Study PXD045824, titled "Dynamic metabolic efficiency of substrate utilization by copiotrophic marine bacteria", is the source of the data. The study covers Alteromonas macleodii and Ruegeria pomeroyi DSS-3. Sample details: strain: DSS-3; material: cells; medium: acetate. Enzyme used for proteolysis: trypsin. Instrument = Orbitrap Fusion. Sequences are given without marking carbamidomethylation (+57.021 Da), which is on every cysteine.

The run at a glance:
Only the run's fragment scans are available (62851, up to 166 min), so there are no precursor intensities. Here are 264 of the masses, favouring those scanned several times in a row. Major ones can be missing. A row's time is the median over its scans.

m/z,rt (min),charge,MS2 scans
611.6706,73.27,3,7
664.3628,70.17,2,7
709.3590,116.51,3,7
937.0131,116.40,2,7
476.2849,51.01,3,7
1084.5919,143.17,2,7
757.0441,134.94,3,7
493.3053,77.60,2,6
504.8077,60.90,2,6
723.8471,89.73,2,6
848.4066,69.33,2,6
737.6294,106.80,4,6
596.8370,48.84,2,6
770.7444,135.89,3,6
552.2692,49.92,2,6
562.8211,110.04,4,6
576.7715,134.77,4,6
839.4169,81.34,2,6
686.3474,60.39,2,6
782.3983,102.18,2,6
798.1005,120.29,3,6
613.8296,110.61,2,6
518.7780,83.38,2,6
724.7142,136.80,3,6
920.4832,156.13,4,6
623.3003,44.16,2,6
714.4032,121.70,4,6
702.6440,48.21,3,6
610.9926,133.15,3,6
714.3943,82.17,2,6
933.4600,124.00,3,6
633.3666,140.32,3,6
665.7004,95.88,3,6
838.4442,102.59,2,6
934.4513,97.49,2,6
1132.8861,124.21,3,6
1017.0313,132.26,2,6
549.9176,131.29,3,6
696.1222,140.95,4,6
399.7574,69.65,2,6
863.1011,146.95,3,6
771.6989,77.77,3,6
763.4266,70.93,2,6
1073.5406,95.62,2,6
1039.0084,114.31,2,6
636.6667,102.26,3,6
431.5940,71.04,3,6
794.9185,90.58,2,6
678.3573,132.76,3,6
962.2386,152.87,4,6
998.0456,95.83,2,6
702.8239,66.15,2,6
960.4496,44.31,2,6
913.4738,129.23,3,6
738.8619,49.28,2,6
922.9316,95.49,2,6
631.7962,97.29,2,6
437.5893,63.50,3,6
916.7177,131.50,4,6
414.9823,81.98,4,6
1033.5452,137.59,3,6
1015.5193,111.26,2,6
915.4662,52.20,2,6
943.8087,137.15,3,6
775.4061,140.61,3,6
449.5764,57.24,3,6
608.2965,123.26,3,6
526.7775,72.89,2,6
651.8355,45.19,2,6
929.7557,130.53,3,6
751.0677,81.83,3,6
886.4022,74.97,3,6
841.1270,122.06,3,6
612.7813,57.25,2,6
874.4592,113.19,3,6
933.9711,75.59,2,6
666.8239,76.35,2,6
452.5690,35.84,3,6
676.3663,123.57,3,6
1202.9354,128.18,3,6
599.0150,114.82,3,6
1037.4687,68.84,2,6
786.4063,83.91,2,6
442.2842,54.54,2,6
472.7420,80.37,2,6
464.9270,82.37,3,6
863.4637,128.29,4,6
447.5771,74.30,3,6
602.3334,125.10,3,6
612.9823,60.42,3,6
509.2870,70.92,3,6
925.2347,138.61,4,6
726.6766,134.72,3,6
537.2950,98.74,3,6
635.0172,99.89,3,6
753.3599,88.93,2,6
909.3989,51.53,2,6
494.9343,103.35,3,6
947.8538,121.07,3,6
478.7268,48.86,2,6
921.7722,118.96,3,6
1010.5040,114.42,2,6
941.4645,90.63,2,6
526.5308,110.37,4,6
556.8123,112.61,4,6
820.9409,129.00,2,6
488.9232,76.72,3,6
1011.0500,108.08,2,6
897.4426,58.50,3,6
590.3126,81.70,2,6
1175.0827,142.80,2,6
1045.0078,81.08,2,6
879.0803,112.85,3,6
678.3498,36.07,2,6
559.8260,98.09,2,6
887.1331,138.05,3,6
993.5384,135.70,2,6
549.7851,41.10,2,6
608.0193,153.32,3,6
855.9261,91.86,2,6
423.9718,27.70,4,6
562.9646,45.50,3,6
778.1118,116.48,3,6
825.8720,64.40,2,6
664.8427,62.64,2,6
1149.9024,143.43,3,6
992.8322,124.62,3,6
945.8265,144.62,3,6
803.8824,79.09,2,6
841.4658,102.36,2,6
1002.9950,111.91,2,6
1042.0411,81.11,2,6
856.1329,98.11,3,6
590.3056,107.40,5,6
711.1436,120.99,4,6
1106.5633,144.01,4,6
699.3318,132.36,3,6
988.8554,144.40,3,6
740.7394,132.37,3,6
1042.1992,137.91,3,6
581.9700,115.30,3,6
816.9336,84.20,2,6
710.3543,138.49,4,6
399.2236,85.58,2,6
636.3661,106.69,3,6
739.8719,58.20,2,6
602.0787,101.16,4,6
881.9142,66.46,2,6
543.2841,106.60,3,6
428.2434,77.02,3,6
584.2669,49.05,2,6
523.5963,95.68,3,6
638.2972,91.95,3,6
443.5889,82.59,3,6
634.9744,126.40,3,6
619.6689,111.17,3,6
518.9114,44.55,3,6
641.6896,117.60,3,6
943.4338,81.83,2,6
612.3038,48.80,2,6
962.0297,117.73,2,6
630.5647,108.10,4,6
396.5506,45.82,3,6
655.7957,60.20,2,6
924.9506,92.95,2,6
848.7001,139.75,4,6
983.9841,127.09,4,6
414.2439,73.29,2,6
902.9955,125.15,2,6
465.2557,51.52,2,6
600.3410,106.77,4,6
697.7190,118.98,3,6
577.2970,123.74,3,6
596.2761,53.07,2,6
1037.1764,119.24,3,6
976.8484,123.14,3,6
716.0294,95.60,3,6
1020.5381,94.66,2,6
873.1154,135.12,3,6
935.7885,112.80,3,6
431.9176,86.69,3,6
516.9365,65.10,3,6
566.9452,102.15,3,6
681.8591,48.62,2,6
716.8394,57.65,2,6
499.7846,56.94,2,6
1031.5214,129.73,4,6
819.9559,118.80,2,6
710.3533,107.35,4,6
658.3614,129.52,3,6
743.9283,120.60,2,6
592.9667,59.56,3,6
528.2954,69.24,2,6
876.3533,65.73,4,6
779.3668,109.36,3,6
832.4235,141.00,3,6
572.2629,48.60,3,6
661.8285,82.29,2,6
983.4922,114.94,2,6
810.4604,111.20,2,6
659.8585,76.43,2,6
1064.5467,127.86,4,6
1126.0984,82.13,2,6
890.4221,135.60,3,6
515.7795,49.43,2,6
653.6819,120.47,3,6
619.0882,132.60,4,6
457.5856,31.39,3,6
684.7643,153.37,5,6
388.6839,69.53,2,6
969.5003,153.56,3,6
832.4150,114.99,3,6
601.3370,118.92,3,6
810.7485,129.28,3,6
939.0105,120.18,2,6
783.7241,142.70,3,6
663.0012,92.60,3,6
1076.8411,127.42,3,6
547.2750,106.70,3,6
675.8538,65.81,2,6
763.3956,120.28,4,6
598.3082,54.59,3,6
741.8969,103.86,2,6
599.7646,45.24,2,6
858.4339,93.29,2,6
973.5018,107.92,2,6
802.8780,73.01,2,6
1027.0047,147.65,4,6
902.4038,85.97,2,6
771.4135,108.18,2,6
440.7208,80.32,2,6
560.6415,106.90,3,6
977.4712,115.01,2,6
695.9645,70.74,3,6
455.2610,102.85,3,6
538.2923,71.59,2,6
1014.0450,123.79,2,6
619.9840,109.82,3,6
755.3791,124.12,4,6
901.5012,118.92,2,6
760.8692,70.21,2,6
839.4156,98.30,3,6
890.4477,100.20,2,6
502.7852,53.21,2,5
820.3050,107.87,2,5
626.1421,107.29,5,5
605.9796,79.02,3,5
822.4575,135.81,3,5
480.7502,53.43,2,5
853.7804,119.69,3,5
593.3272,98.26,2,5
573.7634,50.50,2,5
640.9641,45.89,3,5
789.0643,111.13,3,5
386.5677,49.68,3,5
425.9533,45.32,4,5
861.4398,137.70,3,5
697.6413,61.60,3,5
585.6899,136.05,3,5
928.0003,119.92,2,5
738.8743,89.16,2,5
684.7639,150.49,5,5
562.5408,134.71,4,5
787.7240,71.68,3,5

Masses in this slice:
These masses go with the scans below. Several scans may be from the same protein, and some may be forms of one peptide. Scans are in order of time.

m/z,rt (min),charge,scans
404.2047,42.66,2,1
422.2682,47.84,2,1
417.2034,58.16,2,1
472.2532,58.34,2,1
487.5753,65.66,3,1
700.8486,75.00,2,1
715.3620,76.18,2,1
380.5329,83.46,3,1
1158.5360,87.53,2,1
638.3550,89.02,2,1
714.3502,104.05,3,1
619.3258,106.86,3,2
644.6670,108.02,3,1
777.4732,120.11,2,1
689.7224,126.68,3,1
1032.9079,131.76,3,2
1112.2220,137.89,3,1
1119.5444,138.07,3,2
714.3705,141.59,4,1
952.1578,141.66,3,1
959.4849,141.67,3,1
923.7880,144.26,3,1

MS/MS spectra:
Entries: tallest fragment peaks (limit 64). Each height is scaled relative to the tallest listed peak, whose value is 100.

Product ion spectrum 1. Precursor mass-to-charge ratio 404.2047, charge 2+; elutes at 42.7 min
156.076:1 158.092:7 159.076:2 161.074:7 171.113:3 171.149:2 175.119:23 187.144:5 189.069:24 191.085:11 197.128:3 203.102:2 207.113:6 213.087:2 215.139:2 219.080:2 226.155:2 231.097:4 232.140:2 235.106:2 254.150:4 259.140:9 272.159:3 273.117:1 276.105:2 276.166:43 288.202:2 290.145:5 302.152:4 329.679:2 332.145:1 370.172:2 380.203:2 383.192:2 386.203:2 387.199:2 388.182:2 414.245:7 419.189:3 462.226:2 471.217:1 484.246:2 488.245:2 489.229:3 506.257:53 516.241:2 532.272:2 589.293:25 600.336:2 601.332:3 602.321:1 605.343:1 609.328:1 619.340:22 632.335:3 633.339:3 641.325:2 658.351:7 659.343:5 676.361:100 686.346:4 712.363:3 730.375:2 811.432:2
Peak identities:
- 158.09: y_1-17
- 161.07: a_2
- 171.11: int GL
- 175.12: y_1
- 187.14: int LT-28
- 189.07: b_2
- 197.13: int LT-18
- 203.10: int TE-28
- 213.09: int TE-18
- 215.14: int LT
- 231.10: int TE
- 254.15: int GLT-18
- 259.14: y_2-17
- 272.16: int GLT
- 276.17: y_2
- 302.15: b_3
- 329.68: y_6-18^2
- 332.15: int TET
- 387.20: y_3-18
- 388.18: y_3-17
- 488.25: y_4-18
- 489.23: y_4-17
- 506.26: y_4
- 601.33: y_5-18
- 619.34: y_5
- 658.35: y_6-18
- 676.36: y_6
Candidate sequences:
  MGLTETR, 99%
From: Enoyl-CoA hydratase/isomerase family protein (SPO2787, Q5LPR2)

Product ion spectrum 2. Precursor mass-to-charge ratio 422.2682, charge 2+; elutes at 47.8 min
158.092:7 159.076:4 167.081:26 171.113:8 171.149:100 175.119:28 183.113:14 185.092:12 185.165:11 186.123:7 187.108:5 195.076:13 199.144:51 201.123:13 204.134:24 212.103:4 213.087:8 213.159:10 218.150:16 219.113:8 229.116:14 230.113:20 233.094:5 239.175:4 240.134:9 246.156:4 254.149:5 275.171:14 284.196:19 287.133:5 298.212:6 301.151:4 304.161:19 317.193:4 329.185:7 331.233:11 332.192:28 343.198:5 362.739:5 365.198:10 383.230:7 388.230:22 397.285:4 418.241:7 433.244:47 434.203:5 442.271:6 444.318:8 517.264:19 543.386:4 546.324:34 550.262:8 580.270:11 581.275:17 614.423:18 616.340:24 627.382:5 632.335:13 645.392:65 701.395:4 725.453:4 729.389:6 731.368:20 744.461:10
Peak identities:
- 159.08: int TG
- 171.15: a_2
- 185.17: int VL-28
- 186.12: y_2-18
- 187.11: y_2-17
- 199.14: b_2
- 204.13: y_2
- 212.10: int TGA-18
- 213.16: int VL
- 230.11: int TGA
- 275.17: y_3
- 287.13: int TGAG
- 298.21: b_3
- 332.19: y_4
- 343.20: int LTGA
- 433.24: y_5
- 546.32: y_6
- 627.38: y_7-18
- 645.39: y_7
- 744.46: y_8
Candidate sequences:
  VVVLTGAGK, 99%
From: Enoyl-CoA hydratase/isomerase family protein (SPO2787, Q5LPR2)

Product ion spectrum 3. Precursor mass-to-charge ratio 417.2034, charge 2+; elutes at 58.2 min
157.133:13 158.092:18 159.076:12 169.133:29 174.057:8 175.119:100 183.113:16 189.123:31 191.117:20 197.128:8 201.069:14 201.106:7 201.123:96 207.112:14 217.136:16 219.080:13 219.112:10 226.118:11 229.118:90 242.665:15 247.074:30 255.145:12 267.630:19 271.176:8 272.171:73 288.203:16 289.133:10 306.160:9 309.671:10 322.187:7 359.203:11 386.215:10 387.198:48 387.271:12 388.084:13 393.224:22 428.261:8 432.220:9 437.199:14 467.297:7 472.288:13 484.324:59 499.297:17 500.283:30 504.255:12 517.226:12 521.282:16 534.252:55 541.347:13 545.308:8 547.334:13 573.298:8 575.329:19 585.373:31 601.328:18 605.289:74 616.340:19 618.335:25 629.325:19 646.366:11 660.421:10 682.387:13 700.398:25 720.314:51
Peak identities:
- 158.09: y_1-17
- 175.12: y_1
- 201.12: a_2
- 229.12: b_2
- 267.63: y_4^2
- 289.13: y_2-17
- 306.16: y_2
- 437.20: y_3
- 517.23: y_4-17
- 534.25: y_4
- 605.29: y_5
- 720.31: y_6
Candidate sequences:
  IDAPMMR, 99%
From: Arylsulfatase (SPO3610, Q5LMF3)
Apparently also in the isolation window: MDTPVLR [z=2] - b_2 247.07, y_2 288.20, y_3 387.27, y_4 484.32, y_5 585.37, y_6 700.40

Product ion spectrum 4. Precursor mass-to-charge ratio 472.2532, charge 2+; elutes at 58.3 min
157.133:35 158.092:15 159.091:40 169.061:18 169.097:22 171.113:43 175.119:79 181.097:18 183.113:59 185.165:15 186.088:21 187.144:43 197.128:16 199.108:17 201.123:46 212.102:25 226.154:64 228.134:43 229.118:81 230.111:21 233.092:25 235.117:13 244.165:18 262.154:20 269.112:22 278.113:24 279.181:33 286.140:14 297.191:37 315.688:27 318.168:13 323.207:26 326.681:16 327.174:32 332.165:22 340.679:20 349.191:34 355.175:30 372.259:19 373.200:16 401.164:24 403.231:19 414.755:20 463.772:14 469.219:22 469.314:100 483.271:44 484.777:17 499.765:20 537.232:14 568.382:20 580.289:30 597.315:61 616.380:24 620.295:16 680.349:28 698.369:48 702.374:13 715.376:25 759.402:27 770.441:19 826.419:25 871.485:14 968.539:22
Peak identities:
- 159.09: imm W
- 226.15: b_2
- 228.13: y_2-18
- 229.12: y_2-17
- 279.18: b_3-18
- 297.19: b_3
- 340.68: b_6-18^2
- 355.18: int PAW
- 469.22: int PAWN
- 483.27: b_4
- 580.29: b_5-17
- 597.32: b_5
- 680.35: b_6-18
- 826.42: b_7
Candidate sequences:
  KPAWNTQV, 85%
From: Enoyl-CoA hydratase/isomerase family protein (SPO2787, Q5LPR2)

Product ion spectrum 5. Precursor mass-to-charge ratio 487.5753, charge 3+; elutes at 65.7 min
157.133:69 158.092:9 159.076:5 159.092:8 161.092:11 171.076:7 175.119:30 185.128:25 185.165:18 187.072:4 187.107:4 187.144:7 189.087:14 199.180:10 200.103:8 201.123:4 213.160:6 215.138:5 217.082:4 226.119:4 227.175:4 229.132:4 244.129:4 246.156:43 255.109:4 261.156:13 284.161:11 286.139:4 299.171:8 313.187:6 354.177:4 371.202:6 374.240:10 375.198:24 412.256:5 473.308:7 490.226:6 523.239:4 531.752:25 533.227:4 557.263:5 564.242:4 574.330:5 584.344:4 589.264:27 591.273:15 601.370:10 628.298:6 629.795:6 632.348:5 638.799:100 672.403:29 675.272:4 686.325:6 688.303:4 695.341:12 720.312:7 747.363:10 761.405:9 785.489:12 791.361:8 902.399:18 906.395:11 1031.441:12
Peak identities:
- 157.13: a_2
- 158.09: y_1-17
- 159.09: imm W
- 175.12: y_1
- 185.13: b_2
- 185.17: int LV-28
- 213.16: int LV
- 217.08: int TD
- 229.13: y_2-17
- 246.16: y_2
- 371.20: b_6^2
- 375.20: y_3
- 490.23: y_4
- 523.24: y_8-17^2
- 531.75: y_8^2
- 589.26: y_9^2
- 591.27: y_5
- 629.80: y_10-18^2
- 638.80: y_10^2
- 695.34: y_11^2
- 720.31: y_6
- 906.40: y_7
Candidate sequences:
  ALVDRWETDEAR, 99%
From: Enoyl-CoA hydratase/isomerase family protein (SPO2787, Q5LPR2)
Apparently also in the isolation window: STIAQVLNK [z=2] - b_2 189.09, y_2 261.16, y_3 374.24, y_4 473.31, y_5 601.37, y_6 672.40, y_7 785.49

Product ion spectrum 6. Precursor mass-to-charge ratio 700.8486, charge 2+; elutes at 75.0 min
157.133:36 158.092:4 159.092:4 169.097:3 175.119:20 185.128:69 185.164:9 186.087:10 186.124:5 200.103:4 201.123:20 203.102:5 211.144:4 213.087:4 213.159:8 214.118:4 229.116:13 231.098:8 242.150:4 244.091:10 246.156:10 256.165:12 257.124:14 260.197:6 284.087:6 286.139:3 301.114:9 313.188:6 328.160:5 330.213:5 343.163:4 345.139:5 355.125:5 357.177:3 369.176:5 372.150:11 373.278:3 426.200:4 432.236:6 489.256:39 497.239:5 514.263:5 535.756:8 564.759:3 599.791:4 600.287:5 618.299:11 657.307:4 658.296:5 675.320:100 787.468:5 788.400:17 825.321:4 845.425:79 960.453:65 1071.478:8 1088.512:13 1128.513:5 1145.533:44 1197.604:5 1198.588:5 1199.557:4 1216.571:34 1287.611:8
Peak identities:
- 157.13: a_2
- 158.09: y_1-17
- 159.09: imm W
- 175.12: y_1
- 185.13: b_2
- 186.09: int GQ
- 200.10: int AAG
- 244.09: int QD
- 246.16: y_2
- 256.17: b_3
- 257.12: int AGQ
- 286.14: int DGI
- 301.11: int GQD
- 313.19: b_4
- 328.16: int AAGQ
- 343.16: int DGIG
- 357.18: int GIGE
- 372.15: int AGQD
- 432.24: y_3
- 489.26: y_4
- 535.76: y_10-18^2
- 564.76: y_11-17^2
- 600.29: y_5-18
- 618.30: y_5
- 657.31: y_6-18
- 658.30: y_6-17
- 675.32: y_6
- 788.40: y_7
- 845.43: y_8
- 960.45: y_9
- 1071.48: y_10-17
- 1088.51: y_10
- 1128.51: y_11-17
- 1145.53: y_11
- 1216.57: y_12
- 1287.61: y_13
Candidate sequences:
  LAAGQDGIGEGWAR, 99%
From: Transcriptional regulator, ArsR family (SPO1284, Q5LTX6)

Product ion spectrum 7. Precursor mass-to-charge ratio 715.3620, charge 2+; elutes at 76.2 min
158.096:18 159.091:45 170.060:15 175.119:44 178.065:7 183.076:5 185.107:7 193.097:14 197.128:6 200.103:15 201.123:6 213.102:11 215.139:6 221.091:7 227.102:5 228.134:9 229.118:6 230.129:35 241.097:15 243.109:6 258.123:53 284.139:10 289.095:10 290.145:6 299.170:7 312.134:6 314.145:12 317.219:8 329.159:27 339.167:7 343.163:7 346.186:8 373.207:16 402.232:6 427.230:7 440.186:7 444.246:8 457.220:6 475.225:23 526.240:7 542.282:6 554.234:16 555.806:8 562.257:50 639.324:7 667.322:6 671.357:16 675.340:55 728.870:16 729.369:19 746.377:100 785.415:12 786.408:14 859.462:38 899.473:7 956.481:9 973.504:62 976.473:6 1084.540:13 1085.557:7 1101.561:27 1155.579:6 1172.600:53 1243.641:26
Peak identities:
- 159.09: imm W
- 175.12: y_1
- 200.10: int AQ
- 201.12: int LS
- 228.13: int NL
- 230.13: a_2
- 243.11: int QN
- 258.12: b_2
- 290.15: y_2
- 299.17: int NLA
- 314.15: int AQN
- 329.16: b_3
- 427.23: int AQNL
- 457.22: b_4
- 475.23: y_4
- 542.28: y_10-18^2
- 554.23: b_5-17
- 562.26: y_5
- 667.32: b_6-17
- 675.34: y_6
- 746.38: y_7
- 859.46: y_8
- 956.48: y_9-17
- 973.50: y_9
- 1084.54: y_10-17
- 1101.56: y_10
- 1155.58: y_11-17
- 1172.60: y_11
- 1243.64: y_12
Candidate sequences:
  WAAQNLALSGQDR, 99%
From: Uncharacterized protein (HW564_12295, A0A850LIG3)

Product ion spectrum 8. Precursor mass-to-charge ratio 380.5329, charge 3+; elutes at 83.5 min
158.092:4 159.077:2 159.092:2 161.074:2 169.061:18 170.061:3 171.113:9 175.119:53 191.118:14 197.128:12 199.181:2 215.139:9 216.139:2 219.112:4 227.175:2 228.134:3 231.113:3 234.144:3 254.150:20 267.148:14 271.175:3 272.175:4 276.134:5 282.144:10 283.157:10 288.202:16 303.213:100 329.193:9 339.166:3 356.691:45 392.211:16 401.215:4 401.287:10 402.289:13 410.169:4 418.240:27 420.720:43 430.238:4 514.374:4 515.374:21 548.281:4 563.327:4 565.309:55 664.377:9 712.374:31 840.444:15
Peak identities:
- 158.09: y_1-17
- 159.08: a_2
- 169.06: b_2-18
- 171.11: int GI
- 175.12: y_1
- 191.12: int AF-28
- 219.11: int AF
- 228.13: int GIG
- 276.13: int GAF
- 282.14: b_3-18
- 283.16: y_4^2
- 303.21: y_2
- 339.17: b_4-18
- 356.69: y_5^2
- 392.21: y_6^2
- 401.22: y_3-17
- 410.17: int FFD
- 418.24: y_3
- 420.72: y_7^2
- 548.28: y_4-17
- 565.31: y_4
- 712.37: y_5
Candidate sequences:
  EGIGAFFDKR, 99%
From: Enoyl-CoA hydratase/isomerase family protein (SPO2787, Q5LPR2)

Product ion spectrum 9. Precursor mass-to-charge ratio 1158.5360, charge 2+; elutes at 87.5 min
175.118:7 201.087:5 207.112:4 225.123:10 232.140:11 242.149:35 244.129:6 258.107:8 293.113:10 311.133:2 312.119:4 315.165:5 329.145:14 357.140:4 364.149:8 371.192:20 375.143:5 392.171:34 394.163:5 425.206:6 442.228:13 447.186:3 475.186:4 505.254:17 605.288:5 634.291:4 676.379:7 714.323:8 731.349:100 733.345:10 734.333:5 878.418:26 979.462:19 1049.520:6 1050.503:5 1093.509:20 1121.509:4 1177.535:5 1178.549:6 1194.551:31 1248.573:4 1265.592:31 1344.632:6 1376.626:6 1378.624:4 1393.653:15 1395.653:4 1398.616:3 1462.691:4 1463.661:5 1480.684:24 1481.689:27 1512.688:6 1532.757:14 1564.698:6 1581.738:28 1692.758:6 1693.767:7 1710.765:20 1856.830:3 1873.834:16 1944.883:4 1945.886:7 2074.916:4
Peak identities: nothing assigned
Candidate sequences: no reliable match
A peptide near this m/z would explain some peaks: LQEAYETSQATNTFPEICGR [z=2] - y_1 175.12, y_2 232.14, b_2 242.15, b_3 371.19, y_3 392.17, b_4 442.23, y_4 505.25, b_5 605.29, y_6 731.35, b_6 734.33, y_7 878.42, y_8 979.46, y_9 1093.51, b_10 1121.51, y_10 1194.55, y_11 1265.59, y_12 1393.65, y_13 1480.68, y_14 1581.74, y_15 1710.77, y_16 1873.83, y_17 1944.88

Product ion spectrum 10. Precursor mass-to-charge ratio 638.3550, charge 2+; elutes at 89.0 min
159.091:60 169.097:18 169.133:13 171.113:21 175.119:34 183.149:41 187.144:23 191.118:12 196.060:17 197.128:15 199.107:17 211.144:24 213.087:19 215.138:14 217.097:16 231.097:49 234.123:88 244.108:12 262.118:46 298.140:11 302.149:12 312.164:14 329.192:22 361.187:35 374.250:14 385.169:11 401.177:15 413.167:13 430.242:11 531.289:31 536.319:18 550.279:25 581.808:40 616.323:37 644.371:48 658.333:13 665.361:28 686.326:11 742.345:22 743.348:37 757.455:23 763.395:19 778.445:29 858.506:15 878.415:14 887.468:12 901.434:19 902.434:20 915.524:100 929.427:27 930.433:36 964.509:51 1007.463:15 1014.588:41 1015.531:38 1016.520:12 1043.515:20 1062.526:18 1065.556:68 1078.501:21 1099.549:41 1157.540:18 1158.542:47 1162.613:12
Peak identities:
- 175.12: y_1
- 234.12: a_2
- 244.11: b_2-18
- 262.12: b_2
- 312.16: y_3-17
- 329.19: y_3
- 361.19: b_3
- 430.24: y_4
- 531.29: y_5
- 644.37: y_6
- 757.46: y_7
- 858.51: y_8
- 915.52: y_9
- 1014.59: y_10
Candidate sequences:
  NFVGTIITTPGR, 99%
From: Uncharacterized protein (HW564_12295, A0A850LIG3)

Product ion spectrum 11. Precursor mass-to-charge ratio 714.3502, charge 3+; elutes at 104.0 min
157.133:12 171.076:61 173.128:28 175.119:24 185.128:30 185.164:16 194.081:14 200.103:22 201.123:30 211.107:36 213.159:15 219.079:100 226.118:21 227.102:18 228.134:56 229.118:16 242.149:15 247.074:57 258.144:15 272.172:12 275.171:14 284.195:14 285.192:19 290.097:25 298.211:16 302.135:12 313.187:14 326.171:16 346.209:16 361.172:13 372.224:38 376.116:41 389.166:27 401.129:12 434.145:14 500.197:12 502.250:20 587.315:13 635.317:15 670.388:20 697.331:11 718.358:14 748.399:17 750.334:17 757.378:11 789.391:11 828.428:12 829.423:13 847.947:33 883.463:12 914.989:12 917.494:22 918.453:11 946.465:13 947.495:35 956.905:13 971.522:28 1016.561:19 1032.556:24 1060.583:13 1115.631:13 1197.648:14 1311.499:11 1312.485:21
Peak identities:
- 219.08: a_2
- 247.07: b_2
- 258.14: y_2-17
- 275.17: y_2
- 313.19: int IAQ
- 326.17: int PEV
- 346.21: y_3
- 376.12: b_3
- 635.32: int PEVTAH
- 697.33: b_13^2
- 748.40: y_7
- 847.95: y_16^2
- 883.46: y_17^2
- 947.50: y_9
- 1060.58: y_10
- 1197.65: y_11
Candidate sequences:
  DMEAPEVTAHIAQSMALAQK, 90%
From: 27kDa outer membrane protein (SPOA0362, Q5LKL9)

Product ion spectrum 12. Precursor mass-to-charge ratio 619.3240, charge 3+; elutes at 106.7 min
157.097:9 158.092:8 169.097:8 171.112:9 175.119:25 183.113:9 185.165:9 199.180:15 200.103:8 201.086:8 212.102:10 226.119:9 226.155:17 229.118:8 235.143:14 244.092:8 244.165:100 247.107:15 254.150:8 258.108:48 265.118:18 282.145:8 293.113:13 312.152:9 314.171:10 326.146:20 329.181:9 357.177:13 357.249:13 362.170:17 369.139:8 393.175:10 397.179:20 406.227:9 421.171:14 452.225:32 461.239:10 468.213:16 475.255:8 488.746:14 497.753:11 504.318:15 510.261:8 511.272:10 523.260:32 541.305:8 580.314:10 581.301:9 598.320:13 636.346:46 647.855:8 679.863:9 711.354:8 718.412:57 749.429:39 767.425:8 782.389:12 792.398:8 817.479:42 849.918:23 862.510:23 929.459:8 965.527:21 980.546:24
Peak identities:
- 158.09: y_1-17
- 169.10: b_2
- 175.12: y_1
- 312.15: y_6-17^2
- 329.18: a_4
- 357.18: b_4
- 511.27: y_5
- 711.35: y_7
- 782.39: y_8
- 929.46: y_9
Candidate sequences:
  APSTALLEAAFAAEGHAAR isolated at M+2, 90%
From: Arylsulfatase (SPO3610, Q5LMF3)

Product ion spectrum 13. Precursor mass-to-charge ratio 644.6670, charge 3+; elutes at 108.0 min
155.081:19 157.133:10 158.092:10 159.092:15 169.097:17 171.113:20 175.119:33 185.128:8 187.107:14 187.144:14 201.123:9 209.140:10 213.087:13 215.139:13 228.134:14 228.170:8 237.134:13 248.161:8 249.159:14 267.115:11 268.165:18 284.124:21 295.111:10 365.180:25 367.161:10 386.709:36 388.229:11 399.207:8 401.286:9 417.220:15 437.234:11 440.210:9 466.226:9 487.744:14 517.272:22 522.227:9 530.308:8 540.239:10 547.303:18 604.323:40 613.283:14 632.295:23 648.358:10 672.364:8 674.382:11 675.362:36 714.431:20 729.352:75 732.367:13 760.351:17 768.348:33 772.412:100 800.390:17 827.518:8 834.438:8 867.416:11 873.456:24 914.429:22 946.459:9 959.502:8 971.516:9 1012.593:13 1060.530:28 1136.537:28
Peak identities:
- 158.09: y_1-17
- 169.10: b_2-18
- 175.12: y_1
- 187.11: b_2
- 284.12: int PGE
- 386.71: y_8^2
- 437.23: y_9^2
- 547.30: y_5
- 604.32: y_6
- 613.28: int PGETVE
- 672.36: y_13-18^2
- 675.36: y_7
- 772.41: y_8
- 873.46: y_9
- 946.46: b_9
Candidate sequences:
  VSPGETVEFITPAGGAMLR, 90%
From: Transcriptional regulator, ArsR family (SPO1284, Q5LTX6)
Apparently also in the isolation window: HVDSTLDVYMVKEPEWTDALTK [z=4] - b_2 237.13, y_2 248.16, b_5 540.24, y_6 648.36, b_7 768.35, y_7 834.44, b_8 867.42, y_9 1060.53

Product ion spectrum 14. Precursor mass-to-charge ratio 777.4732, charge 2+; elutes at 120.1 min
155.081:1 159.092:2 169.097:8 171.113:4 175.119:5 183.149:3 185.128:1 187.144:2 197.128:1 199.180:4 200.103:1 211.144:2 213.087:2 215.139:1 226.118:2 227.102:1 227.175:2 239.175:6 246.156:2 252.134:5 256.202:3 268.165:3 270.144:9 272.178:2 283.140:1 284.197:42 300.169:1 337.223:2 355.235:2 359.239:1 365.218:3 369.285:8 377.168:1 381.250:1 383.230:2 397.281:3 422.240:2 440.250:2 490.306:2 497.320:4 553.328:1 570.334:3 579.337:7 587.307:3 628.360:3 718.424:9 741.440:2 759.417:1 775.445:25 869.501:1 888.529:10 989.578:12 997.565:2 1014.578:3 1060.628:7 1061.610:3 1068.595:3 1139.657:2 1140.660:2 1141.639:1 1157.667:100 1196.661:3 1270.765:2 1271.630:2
Peak identities:
- 155.08: int GP
- 169.10: int PA
- 171.11: b_2
- 175.12: y_1
- 183.15: int IP-28
- 185.13: int IA
- 187.14: int TI-28
- 197.13: int TI-18
- 199.18: int II-28
- 211.14: int IP
- 215.14: int TI
- 227.18: int II
- 246.16: y_2
- 252.13: int PAT-18
- 256.20: a_3
- 268.17: int IGP
- 270.14: int PAT
- 284.20: b_3
- 359.24: y_3
- 369.29: a_4
- 381.25: int GIIP
- 383.23: int IPAT
- 397.28: b_4
- 440.25: int PATIG
- 570.33: y_11-18^2
- 579.34: y_11^2
- 718.42: y_6
- 775.45: y_7
- 888.53: y_8
- 989.58: y_9
- 1139.66: y_11-18
- 1140.66: y_11-18+i
- 1157.67: y_11
Candidate sequences:
  LGIIPATIGPYVIAR, 99%
From: Enoyl-CoA hydratase/isomerase family protein (SPO2787, Q5LPR2)
Apparently also in the isolation window: IWGYETPDGSFAQFTNVQAQQLMPRPK [z=4] - b_2 300.17, y_4 497.32, y_5 628.36, y_6 741.44, y_7 869.50, y_8 997.57, y_9 1068.60, y_10 1196.66

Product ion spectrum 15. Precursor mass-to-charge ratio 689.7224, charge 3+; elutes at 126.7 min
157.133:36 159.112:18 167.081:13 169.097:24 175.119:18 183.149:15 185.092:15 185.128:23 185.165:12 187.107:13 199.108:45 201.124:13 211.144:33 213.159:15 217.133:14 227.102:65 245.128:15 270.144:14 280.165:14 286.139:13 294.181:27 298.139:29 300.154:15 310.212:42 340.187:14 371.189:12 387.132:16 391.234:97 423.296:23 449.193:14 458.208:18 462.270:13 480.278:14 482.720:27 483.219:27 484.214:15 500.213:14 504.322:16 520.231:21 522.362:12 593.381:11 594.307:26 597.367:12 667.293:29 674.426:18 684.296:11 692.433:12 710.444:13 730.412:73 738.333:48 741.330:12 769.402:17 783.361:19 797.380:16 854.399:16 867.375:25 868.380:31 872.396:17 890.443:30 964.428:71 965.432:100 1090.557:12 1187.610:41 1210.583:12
Peak identities:
- 159.11: a_2
- 169.10: b_2-18
- 187.11: b_2
- 270.14: b_3-18
- 286.14: int STP
- 294.18: y_2
- 310.21: int PLV
- 340.19: int PEI
- 387.13: int CPE
- 391.23: y_3
- 423.30: int PLVI
- 458.21: int PSLC
- 480.28: b_5-18
- 500.21: int LCPE
- 504.32: y_4
- 522.36: int PLVIV
- 594.31: y_10^2
- 692.43: b_7-18
- 710.44: b_7
- 730.41: y_6
- 890.44: y_7
- 1090.56: y_9
- 1187.61: y_10
Candidate sequences:
  VSTPLVIVAPSLCPEIPFK, 99%
From: Uncharacterized protein (SPO1226a, V5UZD1)

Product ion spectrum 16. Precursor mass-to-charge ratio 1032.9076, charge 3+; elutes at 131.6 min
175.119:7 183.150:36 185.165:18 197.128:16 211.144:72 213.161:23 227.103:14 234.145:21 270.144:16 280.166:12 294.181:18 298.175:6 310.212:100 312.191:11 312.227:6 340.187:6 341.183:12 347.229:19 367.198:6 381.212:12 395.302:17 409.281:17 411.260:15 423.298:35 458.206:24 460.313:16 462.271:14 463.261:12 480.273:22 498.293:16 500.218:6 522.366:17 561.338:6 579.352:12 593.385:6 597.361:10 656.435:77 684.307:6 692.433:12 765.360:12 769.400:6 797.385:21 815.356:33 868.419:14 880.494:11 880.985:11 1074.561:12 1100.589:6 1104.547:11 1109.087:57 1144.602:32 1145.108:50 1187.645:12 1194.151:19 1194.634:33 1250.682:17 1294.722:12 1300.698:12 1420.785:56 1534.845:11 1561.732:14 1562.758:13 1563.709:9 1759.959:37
Compared with scan 15, the neutral mass is about 1029.56 Da heavier. Shifted by that mass, divided by the ion's charge: that scan's y_3 to 1420.79 (y_12 here), y_6 to 1759.96 (y_15 here), y_10^2 to 1109.09 (y_19^2 here).
Peak identities:
- 234.15: y_2
- 270.14: b_3-18
- 280.17: int PSL-18
- 294.18: int TPL-18
- 298.18: int PSL
- 310.21: int PLV
- 312.19: int TPL
- 312.23: int VIV
- 340.19: int PEI
- 347.23: y_3
- 367.20: b_4-18
- 411.26: int TPLV
- 423.30: int PLVI
- 458.21: int PSLC
- 460.31: y_4
- 498.29: b_5
- 500.22: int LCPE
- 522.37: int PLVIV
- 579.35: b_6-18
- 597.36: b_6
- 656.44: y_6
- 684.31: int PSLCPE
- 692.43: b_7-18
- 765.36: int PFKNYD
- 880.49: y_15^2
- 1109.09: y_19^2
- 1144.60: y_20^2
- 1145.11: y_20^2+i
- 1250.68: y_22^2
- 1420.79: y_12
- 1759.96: y_15
Candidate sequences:
  VSTPLVIVAPSLCPEIPFKNYDPVLLSK, 90%
From: Uncharacterized protein (SPO1226a, V5UZD1)

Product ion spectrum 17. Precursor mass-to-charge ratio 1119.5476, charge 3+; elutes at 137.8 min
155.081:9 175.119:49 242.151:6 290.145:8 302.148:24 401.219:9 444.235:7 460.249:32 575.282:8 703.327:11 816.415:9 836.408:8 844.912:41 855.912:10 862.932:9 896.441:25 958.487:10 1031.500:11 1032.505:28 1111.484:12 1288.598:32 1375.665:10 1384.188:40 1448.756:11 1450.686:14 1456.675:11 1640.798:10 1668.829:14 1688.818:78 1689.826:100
Peak identities:
- 155.08: int PG
- 175.12: y_1
- 242.15: int QL
- 290.15: y_2
- 302.15: int PGF
- 401.22: int VPGF
- 460.25: y_4
- 575.28: y_5
- 703.33: y_6
- 816.42: y_7
- 836.41: y_15-17^2
- 844.91: y_15^2
- 1031.50: y_9
- 1288.60: y_11
- 1375.67: y_25-17^2
- 1384.19: y_25^2
- 1456.68: b_14
- 1668.83: b_16
- 1688.82: y_15
- 1689.83: y_15+i
Candidate sequences:
  LGFNGTPSFVVEDALVPGFVEQSQLQDAVDR with a sodium ion in place of a proton (+21.982 Da) (unlocalised), 40%
From: 27kDa outer membrane protein (SPOA0362, Q5LKL9), if the peptide is right

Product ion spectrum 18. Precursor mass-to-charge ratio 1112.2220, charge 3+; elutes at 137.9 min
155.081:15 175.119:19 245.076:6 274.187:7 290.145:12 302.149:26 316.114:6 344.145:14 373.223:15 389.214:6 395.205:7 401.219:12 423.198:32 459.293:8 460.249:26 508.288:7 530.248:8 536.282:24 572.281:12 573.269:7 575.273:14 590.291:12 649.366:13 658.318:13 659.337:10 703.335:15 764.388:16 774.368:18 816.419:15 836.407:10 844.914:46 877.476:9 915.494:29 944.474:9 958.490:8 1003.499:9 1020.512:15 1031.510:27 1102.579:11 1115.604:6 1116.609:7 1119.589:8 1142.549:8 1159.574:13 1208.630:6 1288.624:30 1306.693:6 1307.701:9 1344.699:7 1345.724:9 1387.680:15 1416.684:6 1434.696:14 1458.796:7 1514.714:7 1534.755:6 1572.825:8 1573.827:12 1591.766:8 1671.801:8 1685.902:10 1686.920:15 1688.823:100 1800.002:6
Peak identities:
- 155.08: int PG
- 175.12: y_1
- 245.08: int ED
- 290.15: y_2
- 302.15: int PGF
- 316.11: int EDA
- 344.15: int VED
- 389.21: y_3
- 401.22: int VPGF
- 460.25: y_4
- 572.28: b_6-18
- 573.27: b_6-17
- 575.27: y_5
- 590.29: b_6
- 658.32: int PGFVEQ
- 659.34: int PSFVVE
- 703.34: y_6
- 774.37: b_8
- 816.42: y_7
- 836.41: y_15-17^2
- 844.91: y_15^2
- 944.47: y_8
- 1020.51: b_10
- 1031.51: y_9
- 1119.59: b_11
- 1142.55: y_10-17
- 1159.57: y_10
- 1288.62: y_11
- 1387.68: y_12
- 1416.68: b_14-18
- 1434.70: b_14
- 1534.76: y_13
- 1591.77: y_14
- 1671.80: y_15-17
- 1688.82: y_15
Candidate sequences:
  LGFNGTPSFVVEDALVPGFVEQSQLQDAVDR, 99%
From: 27kDa outer membrane protein (SPOA0362, Q5LKL9)

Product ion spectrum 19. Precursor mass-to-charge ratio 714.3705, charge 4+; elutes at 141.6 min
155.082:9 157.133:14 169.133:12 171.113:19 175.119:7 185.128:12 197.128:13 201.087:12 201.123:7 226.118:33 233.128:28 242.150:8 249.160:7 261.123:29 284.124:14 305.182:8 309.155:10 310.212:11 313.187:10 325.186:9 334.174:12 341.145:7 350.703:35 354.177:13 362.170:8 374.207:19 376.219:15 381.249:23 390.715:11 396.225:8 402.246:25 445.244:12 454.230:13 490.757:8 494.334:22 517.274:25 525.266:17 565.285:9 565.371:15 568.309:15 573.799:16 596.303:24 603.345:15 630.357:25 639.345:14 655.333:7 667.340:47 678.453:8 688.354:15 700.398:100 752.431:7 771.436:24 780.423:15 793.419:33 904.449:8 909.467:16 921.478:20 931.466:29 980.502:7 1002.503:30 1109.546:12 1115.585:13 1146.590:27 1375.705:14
Peak identities:
- 171.11: b_2
- 201.12: y_2-17
- 226.12: int APG
- 242.15: int GLA
- 284.12: int PAD
- 305.18: y_3
- 313.19: int GLAA
- 325.19: int PGAV
- 341.15: int PADG
- 350.70: y_8^2
- 362.17: int TPY
- 374.21: int PYL
- 376.22: y_4
- 396.23: int PGAVA
- 445.24: int PYLA
- 454.23: b_5
- 525.27: int PADGLA
- 603.35: y_7
- 688.35: y_14^2
- 700.40: y_8
- 771.44: y_9
- 931.47: y_10
- 1002.50: y_11
- 1115.59: y_12
- 1375.71: y_14
Candidate sequences:
  AVPADGLAAAIEAEVTPYLACAPGAVASAK, 90%
From: Enoyl-CoA hydratase/isomerase family protein (SPO2787, Q5LPR2)
Apparently also in the isolation window: LAPVLALPGATLQAIYDPQQYIDLNR [z=4] - y_1 175.12, b_2 185.13, b_4 381.25, y_3 402.25, b_5 494.33, y_4 517.27, b_6 565.37, y_5 630.36, b_7 678.45, y_6 793.42, y_7 921.48, y_9 1146.59

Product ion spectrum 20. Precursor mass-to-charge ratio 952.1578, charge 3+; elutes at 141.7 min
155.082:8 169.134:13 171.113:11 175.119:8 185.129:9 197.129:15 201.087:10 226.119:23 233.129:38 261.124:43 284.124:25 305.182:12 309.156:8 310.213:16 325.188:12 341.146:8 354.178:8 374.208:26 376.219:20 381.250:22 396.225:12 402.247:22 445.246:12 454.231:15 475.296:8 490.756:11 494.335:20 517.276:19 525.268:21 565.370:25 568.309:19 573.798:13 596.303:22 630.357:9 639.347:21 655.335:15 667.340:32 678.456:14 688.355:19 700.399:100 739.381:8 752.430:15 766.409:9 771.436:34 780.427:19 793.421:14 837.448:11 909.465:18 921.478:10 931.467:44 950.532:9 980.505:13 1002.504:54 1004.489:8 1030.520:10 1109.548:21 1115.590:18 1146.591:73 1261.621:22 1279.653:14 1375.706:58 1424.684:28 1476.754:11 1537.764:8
The same neutral mass as scan 19, at another charge and at about the same time. Recurring here: scan 19's y_4, y_8, y_9, y_10, y_11, y_12, y_14 and y_14^2.
Peak identities:
- 171.11: b_2
- 226.12: int APG
- 284.12: int PAD
- 305.18: y_3
- 325.19: int PGAV
- 341.15: int PADG
- 374.21: int PYL
- 376.22: y_4
- 396.23: int PGAVA
- 445.25: int PYLA
- 454.23: b_5
- 525.27: int PADGLA
- 688.36: y_14^2
- 700.40: y_8
- 766.41: b_9
- 771.44: y_9
- 837.45: b_10
- 931.47: y_10
- 950.53: b_11
- 1002.50: y_11
- 1115.59: y_12
- 1279.65: b_14
- 1375.71: y_14
- 1476.75: y_15
Candidate sequences:
  AVPADGLAAAIEAEVTPYLACAPGAVASAK, 99%
From: Enoyl-CoA hydratase/isomerase family protein (SPO2787, Q5LPR2)
Apparently also in the isolation window: LAPVLALPGATLQAIYDPQQYIDLNR [z=3] - y_1 175.12, b_2 185.13, b_4 381.25, y_3 402.25, b_5 494.34, y_4 517.28, b_6 565.37, y_5 630.36, b_7 678.46, y_6 793.42, y_7 921.48, y_9 1146.59, y_10 1261.62, y_11 1424.68, y_12 1537.76

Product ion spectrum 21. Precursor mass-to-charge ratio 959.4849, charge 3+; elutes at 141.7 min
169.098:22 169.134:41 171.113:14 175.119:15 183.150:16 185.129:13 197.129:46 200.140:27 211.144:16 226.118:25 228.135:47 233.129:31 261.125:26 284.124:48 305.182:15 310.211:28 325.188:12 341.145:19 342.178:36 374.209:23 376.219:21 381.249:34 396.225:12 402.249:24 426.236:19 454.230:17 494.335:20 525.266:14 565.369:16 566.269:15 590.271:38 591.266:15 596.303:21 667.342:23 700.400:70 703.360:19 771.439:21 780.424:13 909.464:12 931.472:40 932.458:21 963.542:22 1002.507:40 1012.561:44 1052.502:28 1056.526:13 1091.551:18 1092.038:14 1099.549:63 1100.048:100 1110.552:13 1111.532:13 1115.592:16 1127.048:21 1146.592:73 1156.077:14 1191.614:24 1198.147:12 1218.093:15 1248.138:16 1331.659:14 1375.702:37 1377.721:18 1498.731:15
Peak identities:
- 171.11: b_2
- 200.14: y_2-18
- 226.12: int APG
- 228.14: int GAV
- 284.12: int PAD
- 305.18: y_3
- 325.19: int PGAV
- 341.15: int PADG
- 374.21: int PYL
- 376.22: y_4
- 396.23: int PGAVA
- 426.24: a_5
- 454.23: b_5
- 525.27: int PADGLA
- 700.40: y_8
- 771.44: y_9
- 931.47: y_10
- 1002.51: y_11
- 1091.55: y_22^2
- 1115.59: y_12
- 1375.70: y_14
Candidate sequences:
  AVPADGLAAAIEAEVTPYLACAPGAVASAK and a sodium ion in place of a proton (+21.982 Da), position not fixed by the fragments, 40%
From: Enoyl-CoA hydratase/isomerase family protein (SPO2787, Q5LPR2), if the peptide is right

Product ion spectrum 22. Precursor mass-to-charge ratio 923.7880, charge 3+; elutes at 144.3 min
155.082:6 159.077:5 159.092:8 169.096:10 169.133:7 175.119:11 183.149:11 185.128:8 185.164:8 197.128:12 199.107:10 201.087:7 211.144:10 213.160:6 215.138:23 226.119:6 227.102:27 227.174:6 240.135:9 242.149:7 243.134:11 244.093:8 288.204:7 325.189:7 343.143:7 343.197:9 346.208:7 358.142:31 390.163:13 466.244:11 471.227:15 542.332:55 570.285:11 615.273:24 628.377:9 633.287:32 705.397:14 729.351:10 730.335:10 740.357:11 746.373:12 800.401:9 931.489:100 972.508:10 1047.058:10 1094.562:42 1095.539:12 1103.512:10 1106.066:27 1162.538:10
Peak identities:
- 169.13: int PV-28
- 183.15: int LP-28
- 185.16: int IV-28
- 197.13: int PV
- 199.11: int PE-28
- 211.14: int LP
- 213.16: int IV
- 215.14: a_2
- 227.10: int PE
- 243.13: b_2
- 244.09: int EN
- 346.21: y_3
- 358.14: int PME
- 466.24: y_8^2
- 471.23: int LPME
- 542.33: y_5
- 615.27: b_5-18
- 633.29: b_5
- 705.40: y_6
- 729.35: b_6-17
- 746.37: b_6
- 931.49: y_8
- 1094.56: y_9
- 1103.51: b_9
Candidate sequences:
  EIENFLPMEIVCSLYPEYPVAQK, 90%
From: Uncharacterized protein (HW564_12295, A0A850LIG3)

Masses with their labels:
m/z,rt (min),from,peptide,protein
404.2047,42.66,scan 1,MGLTETR,Enoyl-CoA hydratase/isomerase family protein (Q5LPR2)
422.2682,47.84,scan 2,VVVLTGAGK,Enoyl-CoA hydratase/isomerase family protein (Q5LPR2)
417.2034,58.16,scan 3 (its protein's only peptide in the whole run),IDAPMMR,Arylsulfatase (Q5LMF3) (rests on one peptide)
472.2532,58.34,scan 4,KPAWNTQV,Enoyl-CoA hydratase/isomerase family protein (Q5LPR2)
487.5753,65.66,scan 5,ALVDRWETDEAR,Enoyl-CoA hydratase/isomerase family protein (Q5LPR2)
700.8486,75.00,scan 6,LAAGQDGIGEGWAR,"Transcriptional regulator, ArsR family (Q5LTX6)"
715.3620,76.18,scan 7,WAAQNLALSGQDR,Uncharacterized protein (A0A850LIG3)
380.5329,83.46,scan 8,EGIGAFFDKR,Enoyl-CoA hydratase/isomerase family protein (Q5LPR2)
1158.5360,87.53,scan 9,unassigned,-
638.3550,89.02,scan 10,NFVGTIITTPGR,Uncharacterized protein (A0A850LIG3)
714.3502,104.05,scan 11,DMEAPEVTAHIAQSMALAQK,27kDa outer membrane protein (Q5LKL9)
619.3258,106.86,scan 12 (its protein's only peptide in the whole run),APSTALLEAAFAAEGHAAR isolated at M+2,Arylsulfatase (Q5LMF3) (rests on one peptide)
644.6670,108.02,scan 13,VSPGETVEFITPAGGAMLR,"Transcriptional regulator, ArsR family (Q5LTX6)"
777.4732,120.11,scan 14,LGIIPATIGPYVIAR,Enoyl-CoA hydratase/isomerase family protein (Q5LPR2)
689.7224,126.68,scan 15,VSTPLVIVAPSLCPEIPFK,Uncharacterized protein (V5UZD1)
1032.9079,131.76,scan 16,VSTPLVIVAPSLCPEIPFKNYDPVLLSK,Uncharacterized protein (V5UZD1)
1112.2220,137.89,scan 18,LGFNGTPSFVVEDALVPGFVEQSQLQDAVDR,27kDa outer membrane protein (Q5LKL9)
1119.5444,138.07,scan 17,LGFNGTPSFVVEDALVPGFVEQSQLQDAVDR with a sodium ion in place of a proton (+21.982 Da) (unlocalised) (only a guess),"27kDa outer membrane protein (Q5LKL9), if the peptide is right"
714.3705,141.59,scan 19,AVPADGLAAAIEAEVTPYLACAPGAVASAK,Enoyl-CoA hydratase/isomerase family protein (Q5LPR2)
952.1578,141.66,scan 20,AVPADGLAAAIEAEVTPYLACAPGAVASAK,Enoyl-CoA hydratase/isomerase family protein (Q5LPR2)
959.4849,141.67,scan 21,AVPADGLAAAIEAEVTPYLACAPGAVASAK + a sodium ion in place of a proton (+21.982 Da) (site open) (only a guess),"Enoyl-CoA hydratase/isomerase family protein (Q5LPR2), if the peptide is right"
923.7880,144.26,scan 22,EIENFLPMEIVCSLYPEYPVAQK,Uncharacterized protein (A0A850LIG3)

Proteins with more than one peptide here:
- Scans 1, 2, 4, 5, 8, 14, 19 and 20: 7 peptides of Enoyl-CoA hydratase/isomerase family protein (SPO2787, Q5LPR2). These scans cover residues 51-59, 132-153, 183-212 and 233-262 of its 262 residues. Scan 21 may belong here too.
- Scans 3 and 12: 2 peptides of Arylsulfatase (SPO3610, Q5LMF3). These scans cover residues 87-93 and 113-131 of its 210 residues.
- Scans 6 and 13: 2 peptides of Transcriptional regulator, ArsR family (SPO1284, Q5LTX6). These scans cover residues 147-165 and 215-228 of its 247 residues.
- Scans 7, 10 and 22: 3 peptides of Uncharacterized protein (HW564_12295, A0A850LIG3). These scans cover residues 47-59 and 203-237 of its 353 residues.
- Scans 11 and 18: 2 peptides of 27kDa outer membrane protein (SPOA0362, Q5LKL9). These scans cover residues 187-237 of its 244 residues. Scan 17 may belong here too.
- Scans 15 and 16: 2 peptides of Uncharacterized protein (SPO1226a, V5UZD1). These scans cover residues 46-73 of its 119 residues.